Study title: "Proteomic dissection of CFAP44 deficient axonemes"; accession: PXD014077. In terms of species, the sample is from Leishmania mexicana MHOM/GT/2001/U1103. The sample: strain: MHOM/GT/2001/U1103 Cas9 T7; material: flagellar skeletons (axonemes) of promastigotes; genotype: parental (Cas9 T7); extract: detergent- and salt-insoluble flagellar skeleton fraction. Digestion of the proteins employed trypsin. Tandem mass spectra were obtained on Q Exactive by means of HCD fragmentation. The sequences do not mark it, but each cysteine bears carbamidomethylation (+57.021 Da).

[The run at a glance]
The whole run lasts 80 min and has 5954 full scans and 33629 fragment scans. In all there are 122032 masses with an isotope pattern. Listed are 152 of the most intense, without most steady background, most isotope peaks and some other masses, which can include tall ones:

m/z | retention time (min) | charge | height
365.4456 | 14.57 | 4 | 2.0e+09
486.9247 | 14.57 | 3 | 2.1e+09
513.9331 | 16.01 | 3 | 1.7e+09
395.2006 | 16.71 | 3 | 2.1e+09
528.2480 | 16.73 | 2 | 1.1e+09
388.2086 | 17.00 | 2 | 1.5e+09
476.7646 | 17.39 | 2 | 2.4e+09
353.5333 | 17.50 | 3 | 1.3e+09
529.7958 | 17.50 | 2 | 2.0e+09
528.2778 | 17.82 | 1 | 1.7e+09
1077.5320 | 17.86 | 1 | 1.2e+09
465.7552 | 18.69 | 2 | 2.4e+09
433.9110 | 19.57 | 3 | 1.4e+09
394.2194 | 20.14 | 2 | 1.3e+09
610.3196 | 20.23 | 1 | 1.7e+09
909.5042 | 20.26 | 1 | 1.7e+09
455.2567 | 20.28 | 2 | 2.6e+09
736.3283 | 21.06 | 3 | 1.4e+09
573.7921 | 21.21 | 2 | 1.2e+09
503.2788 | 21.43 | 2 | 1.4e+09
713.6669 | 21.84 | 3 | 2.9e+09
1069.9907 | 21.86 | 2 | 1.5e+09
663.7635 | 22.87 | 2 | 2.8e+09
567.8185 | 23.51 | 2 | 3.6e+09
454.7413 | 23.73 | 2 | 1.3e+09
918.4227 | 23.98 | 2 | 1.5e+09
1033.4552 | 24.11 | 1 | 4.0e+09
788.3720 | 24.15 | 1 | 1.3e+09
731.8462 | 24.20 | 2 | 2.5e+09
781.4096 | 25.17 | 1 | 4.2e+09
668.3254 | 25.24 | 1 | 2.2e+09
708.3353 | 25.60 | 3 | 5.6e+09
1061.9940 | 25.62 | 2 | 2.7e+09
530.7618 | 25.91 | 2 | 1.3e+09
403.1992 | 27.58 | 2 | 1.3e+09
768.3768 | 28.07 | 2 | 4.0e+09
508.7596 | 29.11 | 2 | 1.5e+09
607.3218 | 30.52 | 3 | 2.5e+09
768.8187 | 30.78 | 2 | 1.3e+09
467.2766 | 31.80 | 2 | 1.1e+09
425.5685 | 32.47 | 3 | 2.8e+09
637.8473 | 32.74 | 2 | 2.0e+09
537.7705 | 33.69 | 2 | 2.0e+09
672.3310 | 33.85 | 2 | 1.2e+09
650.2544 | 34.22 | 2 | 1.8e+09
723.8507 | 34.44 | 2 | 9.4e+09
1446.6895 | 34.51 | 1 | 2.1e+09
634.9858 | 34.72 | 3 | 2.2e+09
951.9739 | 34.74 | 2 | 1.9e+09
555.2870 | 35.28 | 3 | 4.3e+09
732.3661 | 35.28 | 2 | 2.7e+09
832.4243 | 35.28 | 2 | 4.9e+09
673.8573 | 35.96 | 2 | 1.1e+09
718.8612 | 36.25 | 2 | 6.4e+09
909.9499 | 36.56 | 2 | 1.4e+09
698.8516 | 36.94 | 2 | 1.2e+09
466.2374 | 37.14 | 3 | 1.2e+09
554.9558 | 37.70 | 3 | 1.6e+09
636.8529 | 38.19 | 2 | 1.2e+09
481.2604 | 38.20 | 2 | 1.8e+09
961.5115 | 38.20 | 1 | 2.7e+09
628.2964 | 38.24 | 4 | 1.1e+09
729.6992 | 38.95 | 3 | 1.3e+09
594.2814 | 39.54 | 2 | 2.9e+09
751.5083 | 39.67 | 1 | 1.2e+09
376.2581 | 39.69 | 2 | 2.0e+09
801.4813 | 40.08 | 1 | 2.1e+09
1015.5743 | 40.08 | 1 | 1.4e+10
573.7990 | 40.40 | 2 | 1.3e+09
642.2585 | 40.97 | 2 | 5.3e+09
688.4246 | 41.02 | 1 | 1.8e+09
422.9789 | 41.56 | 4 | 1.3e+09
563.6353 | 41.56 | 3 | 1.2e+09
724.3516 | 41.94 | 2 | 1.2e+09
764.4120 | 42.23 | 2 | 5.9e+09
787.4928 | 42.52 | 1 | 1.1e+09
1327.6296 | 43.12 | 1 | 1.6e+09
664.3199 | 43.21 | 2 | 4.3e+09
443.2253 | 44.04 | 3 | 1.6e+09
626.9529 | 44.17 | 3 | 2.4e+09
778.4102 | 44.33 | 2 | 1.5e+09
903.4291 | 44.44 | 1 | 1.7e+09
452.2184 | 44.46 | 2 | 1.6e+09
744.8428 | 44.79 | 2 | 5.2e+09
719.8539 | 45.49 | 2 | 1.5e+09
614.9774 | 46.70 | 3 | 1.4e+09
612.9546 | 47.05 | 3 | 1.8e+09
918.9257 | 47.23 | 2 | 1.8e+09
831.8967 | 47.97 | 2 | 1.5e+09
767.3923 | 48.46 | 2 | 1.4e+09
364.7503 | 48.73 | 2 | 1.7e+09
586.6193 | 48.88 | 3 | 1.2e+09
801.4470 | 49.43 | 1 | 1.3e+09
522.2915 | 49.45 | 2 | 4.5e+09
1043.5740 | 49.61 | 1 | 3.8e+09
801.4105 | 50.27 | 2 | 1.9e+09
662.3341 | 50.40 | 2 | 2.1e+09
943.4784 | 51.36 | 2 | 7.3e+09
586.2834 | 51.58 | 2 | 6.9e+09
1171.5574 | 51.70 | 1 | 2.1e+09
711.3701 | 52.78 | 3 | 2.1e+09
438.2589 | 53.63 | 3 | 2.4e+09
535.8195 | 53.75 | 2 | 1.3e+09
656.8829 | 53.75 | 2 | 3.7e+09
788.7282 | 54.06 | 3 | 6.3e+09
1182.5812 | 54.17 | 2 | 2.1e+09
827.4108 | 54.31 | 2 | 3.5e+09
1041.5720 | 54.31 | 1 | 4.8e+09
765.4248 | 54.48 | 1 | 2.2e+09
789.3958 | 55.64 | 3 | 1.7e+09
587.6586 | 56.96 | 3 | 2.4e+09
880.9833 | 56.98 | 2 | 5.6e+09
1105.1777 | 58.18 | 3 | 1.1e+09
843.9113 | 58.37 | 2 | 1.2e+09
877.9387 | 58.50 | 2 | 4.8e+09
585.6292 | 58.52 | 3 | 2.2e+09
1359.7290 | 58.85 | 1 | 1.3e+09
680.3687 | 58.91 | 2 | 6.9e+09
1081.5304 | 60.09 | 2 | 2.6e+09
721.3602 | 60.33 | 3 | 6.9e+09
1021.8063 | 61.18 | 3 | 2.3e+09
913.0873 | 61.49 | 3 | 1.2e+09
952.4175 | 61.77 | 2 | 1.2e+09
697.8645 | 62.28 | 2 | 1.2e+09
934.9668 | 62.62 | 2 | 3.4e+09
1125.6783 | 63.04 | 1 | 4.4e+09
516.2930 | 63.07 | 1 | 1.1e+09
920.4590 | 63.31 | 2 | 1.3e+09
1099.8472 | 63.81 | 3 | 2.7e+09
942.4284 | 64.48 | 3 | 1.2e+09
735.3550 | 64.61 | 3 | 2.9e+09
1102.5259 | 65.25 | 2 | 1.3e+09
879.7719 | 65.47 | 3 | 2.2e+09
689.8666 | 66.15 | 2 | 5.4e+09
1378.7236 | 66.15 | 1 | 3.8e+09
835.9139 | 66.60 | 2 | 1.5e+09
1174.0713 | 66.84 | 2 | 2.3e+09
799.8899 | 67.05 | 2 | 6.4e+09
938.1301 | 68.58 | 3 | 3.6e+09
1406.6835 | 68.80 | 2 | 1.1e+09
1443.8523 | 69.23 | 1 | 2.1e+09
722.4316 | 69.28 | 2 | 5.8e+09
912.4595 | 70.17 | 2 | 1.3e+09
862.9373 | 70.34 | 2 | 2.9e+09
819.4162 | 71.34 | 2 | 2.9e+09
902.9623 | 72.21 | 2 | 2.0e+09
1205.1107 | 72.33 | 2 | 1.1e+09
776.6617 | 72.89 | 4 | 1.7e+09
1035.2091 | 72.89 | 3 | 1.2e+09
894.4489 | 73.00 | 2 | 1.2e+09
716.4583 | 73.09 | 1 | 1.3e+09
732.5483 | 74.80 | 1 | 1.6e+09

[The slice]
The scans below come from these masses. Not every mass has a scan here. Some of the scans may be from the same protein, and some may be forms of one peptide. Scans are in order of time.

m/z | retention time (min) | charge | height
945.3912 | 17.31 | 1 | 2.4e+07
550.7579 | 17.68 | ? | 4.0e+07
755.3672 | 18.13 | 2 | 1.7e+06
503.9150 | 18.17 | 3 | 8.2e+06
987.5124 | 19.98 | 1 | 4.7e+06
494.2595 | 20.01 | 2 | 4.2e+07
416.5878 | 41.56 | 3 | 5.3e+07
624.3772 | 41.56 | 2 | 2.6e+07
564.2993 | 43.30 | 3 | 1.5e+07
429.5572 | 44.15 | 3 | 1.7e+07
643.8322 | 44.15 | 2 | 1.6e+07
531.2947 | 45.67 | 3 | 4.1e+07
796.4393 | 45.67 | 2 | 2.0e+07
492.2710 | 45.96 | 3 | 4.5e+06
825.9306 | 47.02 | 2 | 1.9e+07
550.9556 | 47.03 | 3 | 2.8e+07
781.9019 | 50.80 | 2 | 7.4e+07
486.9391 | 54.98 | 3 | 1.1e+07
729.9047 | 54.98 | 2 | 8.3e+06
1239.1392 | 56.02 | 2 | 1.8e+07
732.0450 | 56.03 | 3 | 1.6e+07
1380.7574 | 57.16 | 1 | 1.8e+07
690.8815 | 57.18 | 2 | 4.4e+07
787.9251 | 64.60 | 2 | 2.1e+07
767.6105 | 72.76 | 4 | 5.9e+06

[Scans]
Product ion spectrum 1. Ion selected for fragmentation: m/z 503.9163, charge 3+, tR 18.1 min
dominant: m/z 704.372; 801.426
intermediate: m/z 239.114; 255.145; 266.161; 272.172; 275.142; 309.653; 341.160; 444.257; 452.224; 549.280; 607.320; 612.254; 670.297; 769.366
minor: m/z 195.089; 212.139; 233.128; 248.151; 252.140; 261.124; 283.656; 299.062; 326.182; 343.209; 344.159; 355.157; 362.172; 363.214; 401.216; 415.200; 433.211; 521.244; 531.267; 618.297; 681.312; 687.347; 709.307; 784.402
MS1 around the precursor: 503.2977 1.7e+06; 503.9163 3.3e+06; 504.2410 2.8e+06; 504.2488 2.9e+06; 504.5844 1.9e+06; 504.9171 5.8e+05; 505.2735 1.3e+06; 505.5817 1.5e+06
Interpretation: HKADCPPPYTAPR (confidence 99%)
Peak labels: internal-PY-CO 233.128 | b2-H2O+ 248.151 | y2-NH3+ 255.145 | internal-PY 261.124 | b2+ 266.161 | y2+ 272.172 | y3-NH3+ 326.182 | y3+ 343.209 | internal-PYT-H2O 344.159 | b6++ 355.157 | internal-PYT 362.172 | y7++ 401.216 | internal-PYTA 433.211 | y4+ 444.257 | b4+ 452.224 | y9-NH3++ 521.244 | y5+ 607.320 | b5+ 612.254 | a6+ 681.312 | y6-NH3+ 687.347 | y6+ 704.372 | b6+ 709.307 | y7-NH3+ 784.402 | y7+ 801.426

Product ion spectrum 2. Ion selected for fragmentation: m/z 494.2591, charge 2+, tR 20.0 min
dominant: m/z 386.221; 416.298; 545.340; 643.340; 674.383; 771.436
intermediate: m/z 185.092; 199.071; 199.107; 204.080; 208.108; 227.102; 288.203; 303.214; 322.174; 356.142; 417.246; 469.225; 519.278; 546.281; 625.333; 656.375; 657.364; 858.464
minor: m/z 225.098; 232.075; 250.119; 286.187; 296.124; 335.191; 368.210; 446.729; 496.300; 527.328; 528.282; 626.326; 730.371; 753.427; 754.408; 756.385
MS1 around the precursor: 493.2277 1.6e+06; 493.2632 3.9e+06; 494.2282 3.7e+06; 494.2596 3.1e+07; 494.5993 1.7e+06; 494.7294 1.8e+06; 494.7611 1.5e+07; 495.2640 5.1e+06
Interpretation: [Acetyl]-SSPEELRK (confidence 99%)
Peak labels: internal-SP 185.092 | b2-H2O+ 199.071 | internal-PE-CO 199.107 | internal-PE 227.102 | y2-NH3+ 286.187 | b3-H2O+ 296.124 | y2+ 303.214 | internal-PEE 356.142 | y6++ 386.221 | y3+ 416.298 | y4-H2O+ 527.328 | y4+ 545.340 | internal-PEELR 625.333 | y5-H2O+ 656.375 | y5+ 674.383 | y6-H2O+ 753.427 | y6-NH3+ 754.408 | y6+ 771.436 | y7+ 858.464

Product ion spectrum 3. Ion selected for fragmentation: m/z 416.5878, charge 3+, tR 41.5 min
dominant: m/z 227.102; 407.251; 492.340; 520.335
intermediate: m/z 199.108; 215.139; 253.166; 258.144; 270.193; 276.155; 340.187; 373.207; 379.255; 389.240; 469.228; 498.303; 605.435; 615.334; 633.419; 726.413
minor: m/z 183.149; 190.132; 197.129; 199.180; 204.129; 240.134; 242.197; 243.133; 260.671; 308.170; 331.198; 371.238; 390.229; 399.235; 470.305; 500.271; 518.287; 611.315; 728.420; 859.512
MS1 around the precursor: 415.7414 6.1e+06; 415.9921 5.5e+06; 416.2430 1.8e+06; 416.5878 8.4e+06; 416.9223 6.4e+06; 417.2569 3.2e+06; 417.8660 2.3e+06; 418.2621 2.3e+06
Interpretation: RLHIIPELEK (confidence 99%)
Peak labels: internal-PE-CO 199.108 | b3++ 204.129 | internal-EL-CO 215.139 | internal-PE 227.102 | a2+ 242.197 | internal-EL 243.133 | b2-NH3+ 253.166 | y2-H2O+ 258.144 | b4++ 260.671 | b2+ 270.193 | y2+ 276.155 | y5++ 308.170 | internal-IPE 340.187 | a3+ 379.255 | y3+ 389.240 | b3-NH3+ 390.229 | b3+ 407.251 | internal-PELE 469.228 | a4+ 492.340 | y4-H2O+ 500.271 | b4+ 520.335 | y5+ 615.334 | b5+ 633.419 | y6+ 728.420 | b7+ 859.512

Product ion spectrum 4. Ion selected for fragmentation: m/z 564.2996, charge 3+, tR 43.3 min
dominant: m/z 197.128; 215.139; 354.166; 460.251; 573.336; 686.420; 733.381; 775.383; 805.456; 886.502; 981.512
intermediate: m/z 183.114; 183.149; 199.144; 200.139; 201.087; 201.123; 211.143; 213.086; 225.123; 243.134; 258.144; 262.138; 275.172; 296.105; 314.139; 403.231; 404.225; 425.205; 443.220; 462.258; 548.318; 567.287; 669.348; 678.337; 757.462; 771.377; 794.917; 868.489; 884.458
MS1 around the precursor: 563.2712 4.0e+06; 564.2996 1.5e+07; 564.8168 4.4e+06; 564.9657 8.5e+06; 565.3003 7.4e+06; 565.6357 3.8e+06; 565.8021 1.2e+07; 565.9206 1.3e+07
Interpretation: KYAPLLTEPDTSLDK (confidence 98%)
Peak labels: y2+ 262.138 | b4+ 460.251 | y4+ 462.258 | b5+ 573.336 | y6+ 678.337 | b6+ 686.420 | y7+ 775.383
Likely co-fragmented peptide: NLQAERPLGFYASAR (3+, m/z 564.97): y4+ 404.225 | y5+ 567.287 | y7+ 771.377 | y8+ 884.458 | y9+ 981.512

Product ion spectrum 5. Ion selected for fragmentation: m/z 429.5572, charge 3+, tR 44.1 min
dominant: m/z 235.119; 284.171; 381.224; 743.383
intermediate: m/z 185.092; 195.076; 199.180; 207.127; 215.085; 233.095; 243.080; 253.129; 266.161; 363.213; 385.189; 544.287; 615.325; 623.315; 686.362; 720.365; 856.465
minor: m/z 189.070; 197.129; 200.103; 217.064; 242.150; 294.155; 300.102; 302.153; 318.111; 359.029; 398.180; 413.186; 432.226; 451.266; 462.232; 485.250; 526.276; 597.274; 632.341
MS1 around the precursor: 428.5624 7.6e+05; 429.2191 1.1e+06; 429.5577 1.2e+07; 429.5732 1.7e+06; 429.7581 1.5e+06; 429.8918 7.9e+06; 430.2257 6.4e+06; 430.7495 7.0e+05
Interpretation: EMGLLGAAYPHK (confidence 99%)
Peak labels: internal-MG 189.070 | internal-GAA 200.103 | a2+ 233.095 | internal-PH 235.119 | internal-LGA 242.150 | b2-H2O+ 243.080 | y2-H2O+ 266.161 | y2+ 284.171 | b3-H2O+ 300.102 | internal-MGL 302.153 | b3+ 318.111 | y3-H2O+ 363.213 | y3+ 381.224 | internal-YPH 398.180 | b4-H2O+ 413.186 | y4-H2O+ 526.276 | y5+ 615.325 | y6+ 686.362 | y8+ 856.465

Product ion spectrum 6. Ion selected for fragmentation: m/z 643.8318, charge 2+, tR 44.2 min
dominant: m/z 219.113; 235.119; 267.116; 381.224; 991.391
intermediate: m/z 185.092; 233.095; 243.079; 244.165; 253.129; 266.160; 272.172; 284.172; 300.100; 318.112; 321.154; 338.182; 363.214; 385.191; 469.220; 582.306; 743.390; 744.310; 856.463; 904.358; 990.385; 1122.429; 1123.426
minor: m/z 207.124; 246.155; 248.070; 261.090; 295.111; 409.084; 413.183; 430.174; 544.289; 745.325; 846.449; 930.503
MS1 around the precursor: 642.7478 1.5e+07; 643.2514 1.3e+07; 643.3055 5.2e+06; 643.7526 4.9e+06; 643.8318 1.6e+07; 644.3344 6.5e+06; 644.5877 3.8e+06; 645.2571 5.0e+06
Same neutral mass as scan 5, in a different charge state and at about the same time. Recurring here: that scan's b3+, y2+, y3+ and y8+.
Interpretation: EMGLLGAAYPHK (confidence 99%)
Peak labels: a2+ 233.095 | b2-H2O+ 243.079 | b2+ 261.090 | y2-H2O+ 266.160 | y2+ 284.172 | b3-H2O+ 300.100 | b3+ 318.112 | y3-H2O+ 363.214 | y3+ 381.224 | b4-H2O+ 413.183 | internal-AYPH 469.220 | y8+ 856.463

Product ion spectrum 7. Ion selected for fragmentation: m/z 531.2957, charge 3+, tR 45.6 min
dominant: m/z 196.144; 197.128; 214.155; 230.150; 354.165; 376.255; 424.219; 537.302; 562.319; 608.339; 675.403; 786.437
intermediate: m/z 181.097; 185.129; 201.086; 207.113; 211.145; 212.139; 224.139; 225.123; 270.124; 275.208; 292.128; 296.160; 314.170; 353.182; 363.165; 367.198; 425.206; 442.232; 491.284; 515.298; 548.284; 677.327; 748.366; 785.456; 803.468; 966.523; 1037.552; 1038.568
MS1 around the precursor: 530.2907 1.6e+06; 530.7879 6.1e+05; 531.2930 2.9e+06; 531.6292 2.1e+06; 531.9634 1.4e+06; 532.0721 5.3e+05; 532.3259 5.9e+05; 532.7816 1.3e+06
Interpretation: QIEALAYQIADTKK (confidence 99%)
Peak labels: internal-AL 185.129 | internal-EA 201.086 | internal-TK-H2O 212.139 | a2+ 214.155 | b2-H2O+ 224.139 | b2-NH3+ 225.123 | internal-TK 230.150 | y2+ 275.208 | internal-YQ 292.128 | internal-IEA-H2O 296.160 | internal-IEA 314.170 | b3-H2O+ 353.182 | b3-NH3+ 354.165 | internal-AYQ 363.165 | y3+ 376.255 | b4-H2O+ 424.219 | b4-NH3+ 425.206 | b4+ 442.232 | y4+ 491.284 | b5-H2O+ 537.302 | y5+ 562.319 | b6-H2O+ 608.339 | y6+ 675.403 | y7-H2O+ 785.456 | y7-NH3+ 786.437 | y7+ 803.468 | y8+ 966.523 | y9+ 1037.552

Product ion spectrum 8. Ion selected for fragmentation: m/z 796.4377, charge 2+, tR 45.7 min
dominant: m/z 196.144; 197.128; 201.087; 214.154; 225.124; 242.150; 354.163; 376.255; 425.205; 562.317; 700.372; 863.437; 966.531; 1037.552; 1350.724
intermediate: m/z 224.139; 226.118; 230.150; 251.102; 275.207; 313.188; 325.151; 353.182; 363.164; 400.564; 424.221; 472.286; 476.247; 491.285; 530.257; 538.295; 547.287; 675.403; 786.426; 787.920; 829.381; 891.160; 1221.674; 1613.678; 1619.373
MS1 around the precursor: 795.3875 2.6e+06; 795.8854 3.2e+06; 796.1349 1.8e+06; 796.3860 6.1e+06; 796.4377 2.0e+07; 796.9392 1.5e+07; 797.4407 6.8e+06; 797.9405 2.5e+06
The same neutral mass as scan 7, at another charge and at about the same time. Shared peaks include that scan's y2+, y3+, y4+, y5+, y6+, y8+ and y9+.
Interpretation: QIEALAYQIADTKK (confidence 99%)
Peak labels: internal-EA 201.087 | a2+ 214.154 | b2-H2O+ 224.139 | b2-NH3+ 225.124 | internal-TK 230.150 | b2+ 242.150 | y2+ 275.207 | internal-QIA 313.188 | b3-H2O+ 353.182 | b3-NH3+ 354.163 | internal-AYQ 363.164 | y3+ 376.255 | b4-H2O+ 424.221 | b4-NH3+ 425.205 | internal-LAYQ 476.247 | y4+ 491.285 | b5-NH3+ 538.295 | y5+ 562.317 | y6+ 675.403 | y7-NH3+ 786.426 | precursor-NH3++ 787.920 | y8+ 966.531 | y9+ 1037.552 | y11+ 1221.674 | y12+ 1350.724

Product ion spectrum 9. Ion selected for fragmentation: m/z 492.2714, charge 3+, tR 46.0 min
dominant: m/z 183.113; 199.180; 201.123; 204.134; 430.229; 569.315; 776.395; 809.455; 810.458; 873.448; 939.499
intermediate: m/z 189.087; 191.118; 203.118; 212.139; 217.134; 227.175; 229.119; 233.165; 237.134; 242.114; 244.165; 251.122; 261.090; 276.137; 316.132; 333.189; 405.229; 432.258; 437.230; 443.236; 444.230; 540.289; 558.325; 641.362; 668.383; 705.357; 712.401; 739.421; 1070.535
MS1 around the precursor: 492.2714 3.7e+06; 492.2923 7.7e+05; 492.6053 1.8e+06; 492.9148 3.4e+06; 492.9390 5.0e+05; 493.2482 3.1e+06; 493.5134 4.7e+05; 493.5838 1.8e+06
Interpretation: EVLLFPAM[Oxidation]KPEGK (confidence 99%)
Peak labels: a2+ 201.123 | y2+ 204.134 | b2+ 229.119 | internal-PAM[Oxidation] 316.132 | y8-CH4SO++ 405.229 | y4+ 430.229 | y8++ 437.230 | internal-PAM[Oxidation]K 444.230 | y5+ 558.325 | y6-CH4SO+ 641.362 | y6+ 705.357 | y7-CH4SO+ 712.401 | y7+ 776.395 | y8-CH4SO+ 809.455 | y8+ 873.448
Likely co-fragmented peptide: STAFMEAAVHVASR (3+, m/z 492.92): b2+ 189.087 | y3+ 333.189 | y4+ 432.258 | y5+ 569.315 | y6+ 668.383 | y7+ 739.421 | y8+ 810.458 | y9+ 939.499 | y10+ 1070.535

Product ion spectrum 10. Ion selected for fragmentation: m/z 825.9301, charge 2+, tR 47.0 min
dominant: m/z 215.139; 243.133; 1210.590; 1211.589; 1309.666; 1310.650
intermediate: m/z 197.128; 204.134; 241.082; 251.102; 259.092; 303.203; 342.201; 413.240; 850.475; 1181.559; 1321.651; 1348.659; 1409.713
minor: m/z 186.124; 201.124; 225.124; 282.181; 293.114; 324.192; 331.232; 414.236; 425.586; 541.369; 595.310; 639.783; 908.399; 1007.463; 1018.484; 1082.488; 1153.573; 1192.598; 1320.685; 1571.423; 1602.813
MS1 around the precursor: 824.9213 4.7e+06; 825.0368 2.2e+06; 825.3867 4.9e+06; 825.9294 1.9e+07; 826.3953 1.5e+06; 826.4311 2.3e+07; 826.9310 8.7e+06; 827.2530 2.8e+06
Interpretation: ELVVGGMDRVYEVGK (confidence 99%)
Peak labels: y2-H2O+ 186.124 | y2+ 204.134 | a2+ 215.139 | b2-H2O+ 225.124 | b2+ 243.133 | internal-YE 293.114 | y3+ 303.203 | b3-H2O+ 324.192 | b3+ 342.201 | y4-H2O+ 414.236 | y5+ 595.310 | y7+ 850.475 | y10+ 1153.573 | y11-H2O+ 1192.598 | y11+ 1210.590 | y11+ 13C 1211.589 | y12+ 1309.666 | b12+ 1348.659

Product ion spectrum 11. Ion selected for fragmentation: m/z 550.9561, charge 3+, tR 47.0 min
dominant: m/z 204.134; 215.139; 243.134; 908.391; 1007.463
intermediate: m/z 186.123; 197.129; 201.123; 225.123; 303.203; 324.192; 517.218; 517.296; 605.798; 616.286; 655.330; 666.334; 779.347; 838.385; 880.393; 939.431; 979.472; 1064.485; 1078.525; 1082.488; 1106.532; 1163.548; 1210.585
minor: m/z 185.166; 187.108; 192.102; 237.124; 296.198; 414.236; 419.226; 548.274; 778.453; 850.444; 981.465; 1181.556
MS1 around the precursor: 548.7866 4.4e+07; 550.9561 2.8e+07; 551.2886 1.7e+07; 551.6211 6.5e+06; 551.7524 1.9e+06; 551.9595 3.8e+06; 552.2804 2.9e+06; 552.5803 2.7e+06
The same neutral mass as scan 10, in a different charge state and at about the same time. Shared peaks include scan 10's b2+, y2+, y3+ and y11+.
Interpretation: ELVVGGMDRVYEVGK (confidence 90%)
Peak labels: y2-H2O+ 186.123 | y2-NH3+ 187.108 | y2+ 204.134 | a2+ 215.139 | b2-H2O+ 225.123 | b2+ 243.134 | y3+ 303.203 | b3-H2O+ 324.192 | y4-H2O+ 414.236 | y11++ 605.798 | y12++ 655.330 | y9-H2O+ 1078.525 | y11+ 1210.585

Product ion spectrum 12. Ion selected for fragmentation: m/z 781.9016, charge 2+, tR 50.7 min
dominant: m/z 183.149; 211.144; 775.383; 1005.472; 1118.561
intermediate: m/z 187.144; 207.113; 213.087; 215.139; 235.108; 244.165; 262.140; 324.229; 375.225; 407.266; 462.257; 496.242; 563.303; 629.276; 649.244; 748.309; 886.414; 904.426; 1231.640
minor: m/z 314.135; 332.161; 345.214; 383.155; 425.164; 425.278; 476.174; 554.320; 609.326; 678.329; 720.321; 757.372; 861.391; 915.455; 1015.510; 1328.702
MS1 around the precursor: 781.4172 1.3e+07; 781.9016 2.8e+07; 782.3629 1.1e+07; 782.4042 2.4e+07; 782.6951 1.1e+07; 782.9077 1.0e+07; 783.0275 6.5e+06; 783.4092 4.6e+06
Relative to scan 4, this peptide measures about 128.09 Da lighter. The peaks in common include that scan's y2+, y4+, y6+ and y7+. Shifted by that mass: that scan's b4+ to 332.161 (b3+ here).
Interpretation: YAPLLTEPDTSLDK (confidence 99%)
Peak labels: internal-PL-CO 183.149 | internal-LT-CO 187.144 | a2+ 207.113 | internal-PL 211.144 | internal-PD 213.087 | internal-LT 215.139 | b2+ 235.108 | y2+ 262.140 | internal-PDT 314.135 | internal-PLL 324.229 | b3+ 332.161 | y3+ 375.225 | internal-PLLT 425.278 | y4+ 462.257 | internal-PLLTE 554.320 | y5+ 563.303 | internal-PDTSLD 629.276 | y6+ 678.329 | y7-H2O+ 757.372 | y7+ 775.383 | y8-H2O+ 886.414 | y8+ 904.426 | y9+ 1005.472 | y10+ 1118.561 | y11+ 1231.640 | y12+ 1328.702

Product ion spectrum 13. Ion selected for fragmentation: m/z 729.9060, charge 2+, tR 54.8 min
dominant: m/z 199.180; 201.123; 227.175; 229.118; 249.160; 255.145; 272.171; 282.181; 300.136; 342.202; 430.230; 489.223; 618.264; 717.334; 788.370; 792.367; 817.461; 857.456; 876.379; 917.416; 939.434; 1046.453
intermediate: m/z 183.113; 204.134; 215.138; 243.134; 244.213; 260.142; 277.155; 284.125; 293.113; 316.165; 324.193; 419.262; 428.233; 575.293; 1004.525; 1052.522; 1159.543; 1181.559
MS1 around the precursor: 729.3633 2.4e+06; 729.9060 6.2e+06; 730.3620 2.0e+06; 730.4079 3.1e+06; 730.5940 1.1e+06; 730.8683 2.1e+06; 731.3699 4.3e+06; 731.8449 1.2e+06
Against scan 9, this peptide measures about 15.99 Da lighter. Shared peaks include that scan's b2+, y2+ and y4+. Moved by the same mass: scan 9's y8+ to 857.456.
Interpretation: EVLLFPAMKPEGK (confidence 99%)
Peak labels: a2+ 201.123 | y2+ 204.134 | b2+ 229.118 | internal-PEG 284.125 | internal-PAM 300.136 | internal-FPA 316.165 | b3-H2O+ 324.193 | b3+ 342.202 | internal-PAMK 428.233 | y4+ 430.230 | y8+ 857.456 | y9+ 1004.525

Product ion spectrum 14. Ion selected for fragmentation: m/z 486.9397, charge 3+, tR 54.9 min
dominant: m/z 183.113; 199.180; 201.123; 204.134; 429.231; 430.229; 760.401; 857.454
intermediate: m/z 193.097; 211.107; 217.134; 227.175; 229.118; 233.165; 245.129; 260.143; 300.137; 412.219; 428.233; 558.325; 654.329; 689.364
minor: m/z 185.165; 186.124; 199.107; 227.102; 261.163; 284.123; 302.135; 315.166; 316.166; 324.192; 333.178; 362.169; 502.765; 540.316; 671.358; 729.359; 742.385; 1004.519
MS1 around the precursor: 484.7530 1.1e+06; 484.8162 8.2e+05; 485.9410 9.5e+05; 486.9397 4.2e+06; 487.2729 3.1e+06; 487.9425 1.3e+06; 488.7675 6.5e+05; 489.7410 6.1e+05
Same neutral mass as scan 13, at another charge and at about the same time. Recurring here: that scan's b2+, y2+, y4+, y8+ and y9+.
Interpretation: EVLLFPAMKPEGK (confidence 99%)
Peak labels: y2-H2O+ 186.124 | internal-PE-CO 199.107 | internal-LL-CO 199.180 | a2+ 201.123 | y2+ 204.134 | b2-H2O+ 211.107 | internal-FP-CO 217.134 | internal-PE 227.102 | internal-LL 227.175 | b2+ 229.118 | internal-FP 245.129 | internal-MK 260.143 | internal-PEG 284.123 | internal-PAM 300.137 | y3-H2O+ 315.166 | internal-FPA 316.166 | b3-H2O+ 324.192 | y3+ 333.178 | y4-H2O+ 412.219 | internal-PAMK 428.233 | y8++ 429.231 | y4+ 430.229 | y9++ 502.765 | y5-H2O+ 540.316 | y5+ 558.325 | internal-PAMKPE 654.329 | y6-H2O+ 671.358 | y6+ 689.364 | y7-H2O+ 742.385 | y7+ 760.401 | y8+ 857.454 | y9+ 1004.519

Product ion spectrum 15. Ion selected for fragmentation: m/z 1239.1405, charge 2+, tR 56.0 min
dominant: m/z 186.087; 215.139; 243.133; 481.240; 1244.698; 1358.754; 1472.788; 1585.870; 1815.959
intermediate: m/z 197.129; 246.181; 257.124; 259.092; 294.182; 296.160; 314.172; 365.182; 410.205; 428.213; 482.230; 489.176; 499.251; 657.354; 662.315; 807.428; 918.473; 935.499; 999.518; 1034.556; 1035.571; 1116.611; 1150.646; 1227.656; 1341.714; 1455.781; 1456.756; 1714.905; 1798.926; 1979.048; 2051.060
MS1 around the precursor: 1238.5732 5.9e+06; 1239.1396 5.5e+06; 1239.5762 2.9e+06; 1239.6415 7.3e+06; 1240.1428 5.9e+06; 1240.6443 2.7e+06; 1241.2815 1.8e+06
Interpretation: ELANAYTELNNPIVQREEFVK (confidence 99%)
Peak labels: internal-AN 186.087 | a2+ 215.139 | b2+ 243.133 | y2+ 246.181 | internal-ANA 257.124 | internal-EE 259.092 | b3-H2O+ 296.160 | b3+ 314.172 | b4-H2O+ 410.205 | b4+ 428.213 | b5-H2O+ 481.240 | b5-NH3+ 482.230 | b5+ 499.251 | b6+ 662.315 | y6+ 807.428 | y7-NH3+ 918.473 | y7+ 935.499 | y8+ 1034.556 | y10+ 1244.698 | y11-NH3+ 1341.714 | y11+ 1358.754 | y12+ 1472.788 | y13+ 1585.870 | y14+ 1714.905 | y15-NH3+ 1798.926 | y15+ 1815.959 | y16+ 1979.048

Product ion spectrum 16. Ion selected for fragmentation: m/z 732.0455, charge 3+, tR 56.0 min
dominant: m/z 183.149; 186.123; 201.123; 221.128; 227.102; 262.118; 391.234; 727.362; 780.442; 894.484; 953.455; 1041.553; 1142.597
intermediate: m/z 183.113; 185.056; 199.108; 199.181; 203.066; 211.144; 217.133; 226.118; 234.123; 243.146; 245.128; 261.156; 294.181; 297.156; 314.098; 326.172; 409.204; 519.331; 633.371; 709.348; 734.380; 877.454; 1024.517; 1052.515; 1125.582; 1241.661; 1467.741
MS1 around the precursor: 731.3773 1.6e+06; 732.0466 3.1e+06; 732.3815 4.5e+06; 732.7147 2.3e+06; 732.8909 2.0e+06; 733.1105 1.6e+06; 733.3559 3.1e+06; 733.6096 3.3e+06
Interpretation: DSEGKPLPEVTFNFNKPFK (confidence 99%)
Peak labels: internal-VT-H2O 183.113 | internal-PL-CO 183.149 | b2-H2O+ 185.056 | internal-GK 186.123 | internal-PE-CO 199.108 | internal-VT 201.123 | b2+ 203.066 | internal-PL 211.144 | internal-PF-CO 217.133 | internal-PE 227.102 | internal-FN-CO 234.123 | internal-NK 243.146 | internal-PF 245.128 | internal-FN 262.118 | y2+ 294.181 | b3-H2O+ 314.098 | internal-PEV 326.172 | y3+ 391.234 | y4+ 519.331 | y5+ 633.371 | b7-H2O+ 709.348 | b7+ 727.362 | y12++ 734.380 | y6+ 780.442 | y7-NH3+ 877.454 | y7+ 894.484 | b9+ 953.455 | b18++ 1024.517 | y8+ 1041.553 | b10+ 1052.515 | y9-NH3+ 1125.582 | y9+ 1142.597 | y10+ 1241.661

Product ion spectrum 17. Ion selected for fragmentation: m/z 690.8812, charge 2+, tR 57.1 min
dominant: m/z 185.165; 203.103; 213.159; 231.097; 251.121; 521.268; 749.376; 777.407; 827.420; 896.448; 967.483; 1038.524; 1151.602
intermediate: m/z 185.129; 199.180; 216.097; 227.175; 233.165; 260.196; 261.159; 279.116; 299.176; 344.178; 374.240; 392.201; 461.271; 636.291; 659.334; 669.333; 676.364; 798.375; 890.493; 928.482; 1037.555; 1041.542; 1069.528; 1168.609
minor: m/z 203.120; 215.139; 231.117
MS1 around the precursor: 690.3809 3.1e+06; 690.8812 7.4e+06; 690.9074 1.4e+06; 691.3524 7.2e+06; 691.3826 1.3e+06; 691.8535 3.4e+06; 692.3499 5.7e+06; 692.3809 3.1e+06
Interpretation: LVMFLTSQSNIK (confidence 99%)
Peak labels: a2+ 185.165 | b2+ 213.159 | y2+ 260.196 | y3+ 374.240 | internal-MFL 392.201 | y4+ 461.271 | y6-NH3+ 659.334 | y6+ 676.364 | y7+ 777.407 | y8+ 890.493 | y9+ 1037.555 | y10+ 1168.609

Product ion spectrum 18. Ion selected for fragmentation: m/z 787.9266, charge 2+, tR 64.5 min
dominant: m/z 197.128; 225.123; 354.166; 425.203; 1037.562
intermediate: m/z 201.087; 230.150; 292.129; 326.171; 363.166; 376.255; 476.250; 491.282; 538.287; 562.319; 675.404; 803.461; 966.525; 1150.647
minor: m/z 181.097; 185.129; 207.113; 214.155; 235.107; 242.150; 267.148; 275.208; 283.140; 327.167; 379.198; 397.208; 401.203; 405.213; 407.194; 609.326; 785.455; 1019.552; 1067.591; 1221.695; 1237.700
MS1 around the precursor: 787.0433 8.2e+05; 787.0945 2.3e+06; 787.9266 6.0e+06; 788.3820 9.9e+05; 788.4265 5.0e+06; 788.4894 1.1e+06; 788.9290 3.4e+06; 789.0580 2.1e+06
Relative to scan 8, this peptide measures about 17.02 Da lighter. Recurring here: scan 8's y2+, y3+, y4+, y5+, y6+, y8+ and y9+. Moved by the same mass: scan 8's b2+ to 225.123.
Interpretation: [Gln->pyro-Glu]-QIEALAYQIADTKK (confidence 99%)
Peak labels: internal-AL 185.129 | a2+ 197.128 | internal-EA 201.087 | b2-H2O+ 207.113 | internal-QI-CO 214.155 | b2+ 225.123 | internal-TK 230.150 | internal-AY 235.107 | internal-QI 242.150 | y2+ 275.208 | internal-YQ 292.129 | a3+ 326.171 | b3+ 354.166 | internal-AYQ 363.166 | y3+ 376.255 | a4+ 397.208 | internal-IADT 401.203 | internal-YQI 405.213 | b4-H2O+ 407.194 | b4+ 425.203 | internal-LAYQ 476.250 | y4+ 491.282 | b5+ 538.287 | y5+ 562.319 | b6+ 609.326 | y6+ 675.404 | y7-H2O+ 785.455 | y7+ 803.461 | y8+ 966.525 | y9-H2O+ 1019.552 | y9+ 1037.562 | y10+ 1150.647

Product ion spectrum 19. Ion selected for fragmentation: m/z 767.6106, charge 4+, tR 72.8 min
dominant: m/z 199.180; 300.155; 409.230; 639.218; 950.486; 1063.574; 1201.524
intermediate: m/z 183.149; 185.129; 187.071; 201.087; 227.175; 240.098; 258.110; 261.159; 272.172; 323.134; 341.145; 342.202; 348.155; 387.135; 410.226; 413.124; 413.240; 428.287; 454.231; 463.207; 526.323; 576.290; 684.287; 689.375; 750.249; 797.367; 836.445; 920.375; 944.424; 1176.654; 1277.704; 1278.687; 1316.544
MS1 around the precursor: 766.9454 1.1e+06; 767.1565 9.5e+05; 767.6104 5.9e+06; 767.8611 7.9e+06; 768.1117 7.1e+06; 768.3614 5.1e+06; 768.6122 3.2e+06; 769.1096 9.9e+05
Interpretation: LLDALIAEFLEPECHDPCFICDHPR (confidence 99%)
Peak labels: a2+ 199.180 | b2+ 227.175 | y2+ 272.172 | internal-LDA 300.155 | b3+ 342.202 | internal-AEF 348.155 | internal-PEC 387.135 | y3+ 409.230 | internal-CHD 413.124 | b4+ 413.240 | b5+ 526.323 | internal-PECHD 639.218 | y5+ 684.287 | y6+ 797.367 | y14++ 920.375 | y9+ 1201.524 | y10+ 1316.544
Likely co-fragmented peptide: EQTLLNFILQCR (2+, m/z 767.91): b2+ 258.110 | y3+ 463.207 | y4+ 576.290 | y5+ 689.375 | y6+ 836.445 | y7+ 950.486 | y8+ 1063.574 | y9+ 1176.654 | y10+ 1277.704

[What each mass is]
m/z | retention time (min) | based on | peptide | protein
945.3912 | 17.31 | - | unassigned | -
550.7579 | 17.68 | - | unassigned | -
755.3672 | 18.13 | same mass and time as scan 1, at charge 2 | HKADCPPPYTAPR | Lysine--tRNA ligase (E9AQ24)
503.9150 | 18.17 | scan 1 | HKADCPPPYTAPR | Lysine--tRNA ligase (E9AQ24)
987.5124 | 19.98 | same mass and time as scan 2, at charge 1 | [Acetyl]-SSPEELRK | Lysine--tRNA ligase (E9AQ24)
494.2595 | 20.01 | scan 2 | [Acetyl]-SSPEELRK | Lysine--tRNA ligase (E9AQ24)
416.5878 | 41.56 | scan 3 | RLHIIPELEK | Lysine--tRNA ligase (E9AQ24)
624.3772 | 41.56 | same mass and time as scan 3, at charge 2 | RLHIIPELEK | Lysine--tRNA ligase (E9AQ24)
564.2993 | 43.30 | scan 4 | KYAPLLTEPDTSLDK | Lysine--tRNA ligase (E9AQ24)
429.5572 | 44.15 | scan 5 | EMGLLGAAYPHK | Lysine--tRNA ligase (E9AQ24)
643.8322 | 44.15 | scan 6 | EMGLLGAAYPHK | Lysine--tRNA ligase (E9AQ24)
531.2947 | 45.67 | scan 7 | QIEALAYQIADTKK | Lysine--tRNA ligase (E9AQ24)
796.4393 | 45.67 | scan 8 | QIEALAYQIADTKK | Lysine--tRNA ligase (E9AQ24)
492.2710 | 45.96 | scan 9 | EVLLFPAM[Oxidation]KPEGK | Lysine--tRNA ligase (E9AQ24)
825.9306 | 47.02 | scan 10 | ELVVGGMDRVYEVGK | Lysine--tRNA ligase (E9AQ24)
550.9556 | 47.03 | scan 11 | ELVVGGMDRVYEVGK | Lysine--tRNA ligase (E9AQ24)
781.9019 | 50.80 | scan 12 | YAPLLTEPDTSLDK | Lysine--tRNA ligase (E9AQ24)
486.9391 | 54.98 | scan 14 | EVLLFPAMKPEGK | Lysine--tRNA ligase (E9AQ24)
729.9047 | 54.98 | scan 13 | EVLLFPAMKPEGK | Lysine--tRNA ligase (E9AQ24)
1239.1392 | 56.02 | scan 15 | ELANAYTELNNPIVQREEFVK | Lysine--tRNA ligase (E9AQ24)
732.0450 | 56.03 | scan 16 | DSEGKPLPEVTFNFNKPFK | Lysine--tRNA ligase (E9AQ24)
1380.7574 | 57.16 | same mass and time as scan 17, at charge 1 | LVMFLTSQSNIK | Lysine--tRNA ligase (E9AQ24)
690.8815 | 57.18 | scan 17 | LVMFLTSQSNIK | Lysine--tRNA ligase (E9AQ24)
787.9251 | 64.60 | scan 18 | [Gln->pyro-Glu]-QIEALAYQIADTKK | Lysine--tRNA ligase (E9AQ24)
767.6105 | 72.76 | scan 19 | LLDALIAEFLEPECHDPCFICDHPR | Lysine--tRNA ligase (E9AQ24)

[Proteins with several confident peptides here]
- Scans 1, 2, 3, 4, 5, 6, 7, 8, 9, 10, 11, 12, 13, 14, 15, 16, 17, 18 and 19: 13 peptides of Lysine--tRNA ligase (LMXM_15_0230, E9AQ24). These scans cover residues 2-23, 73-84, 97-111, 293-307, 364-392, 419-456, 483-503 and 543-567 of its 586 residues.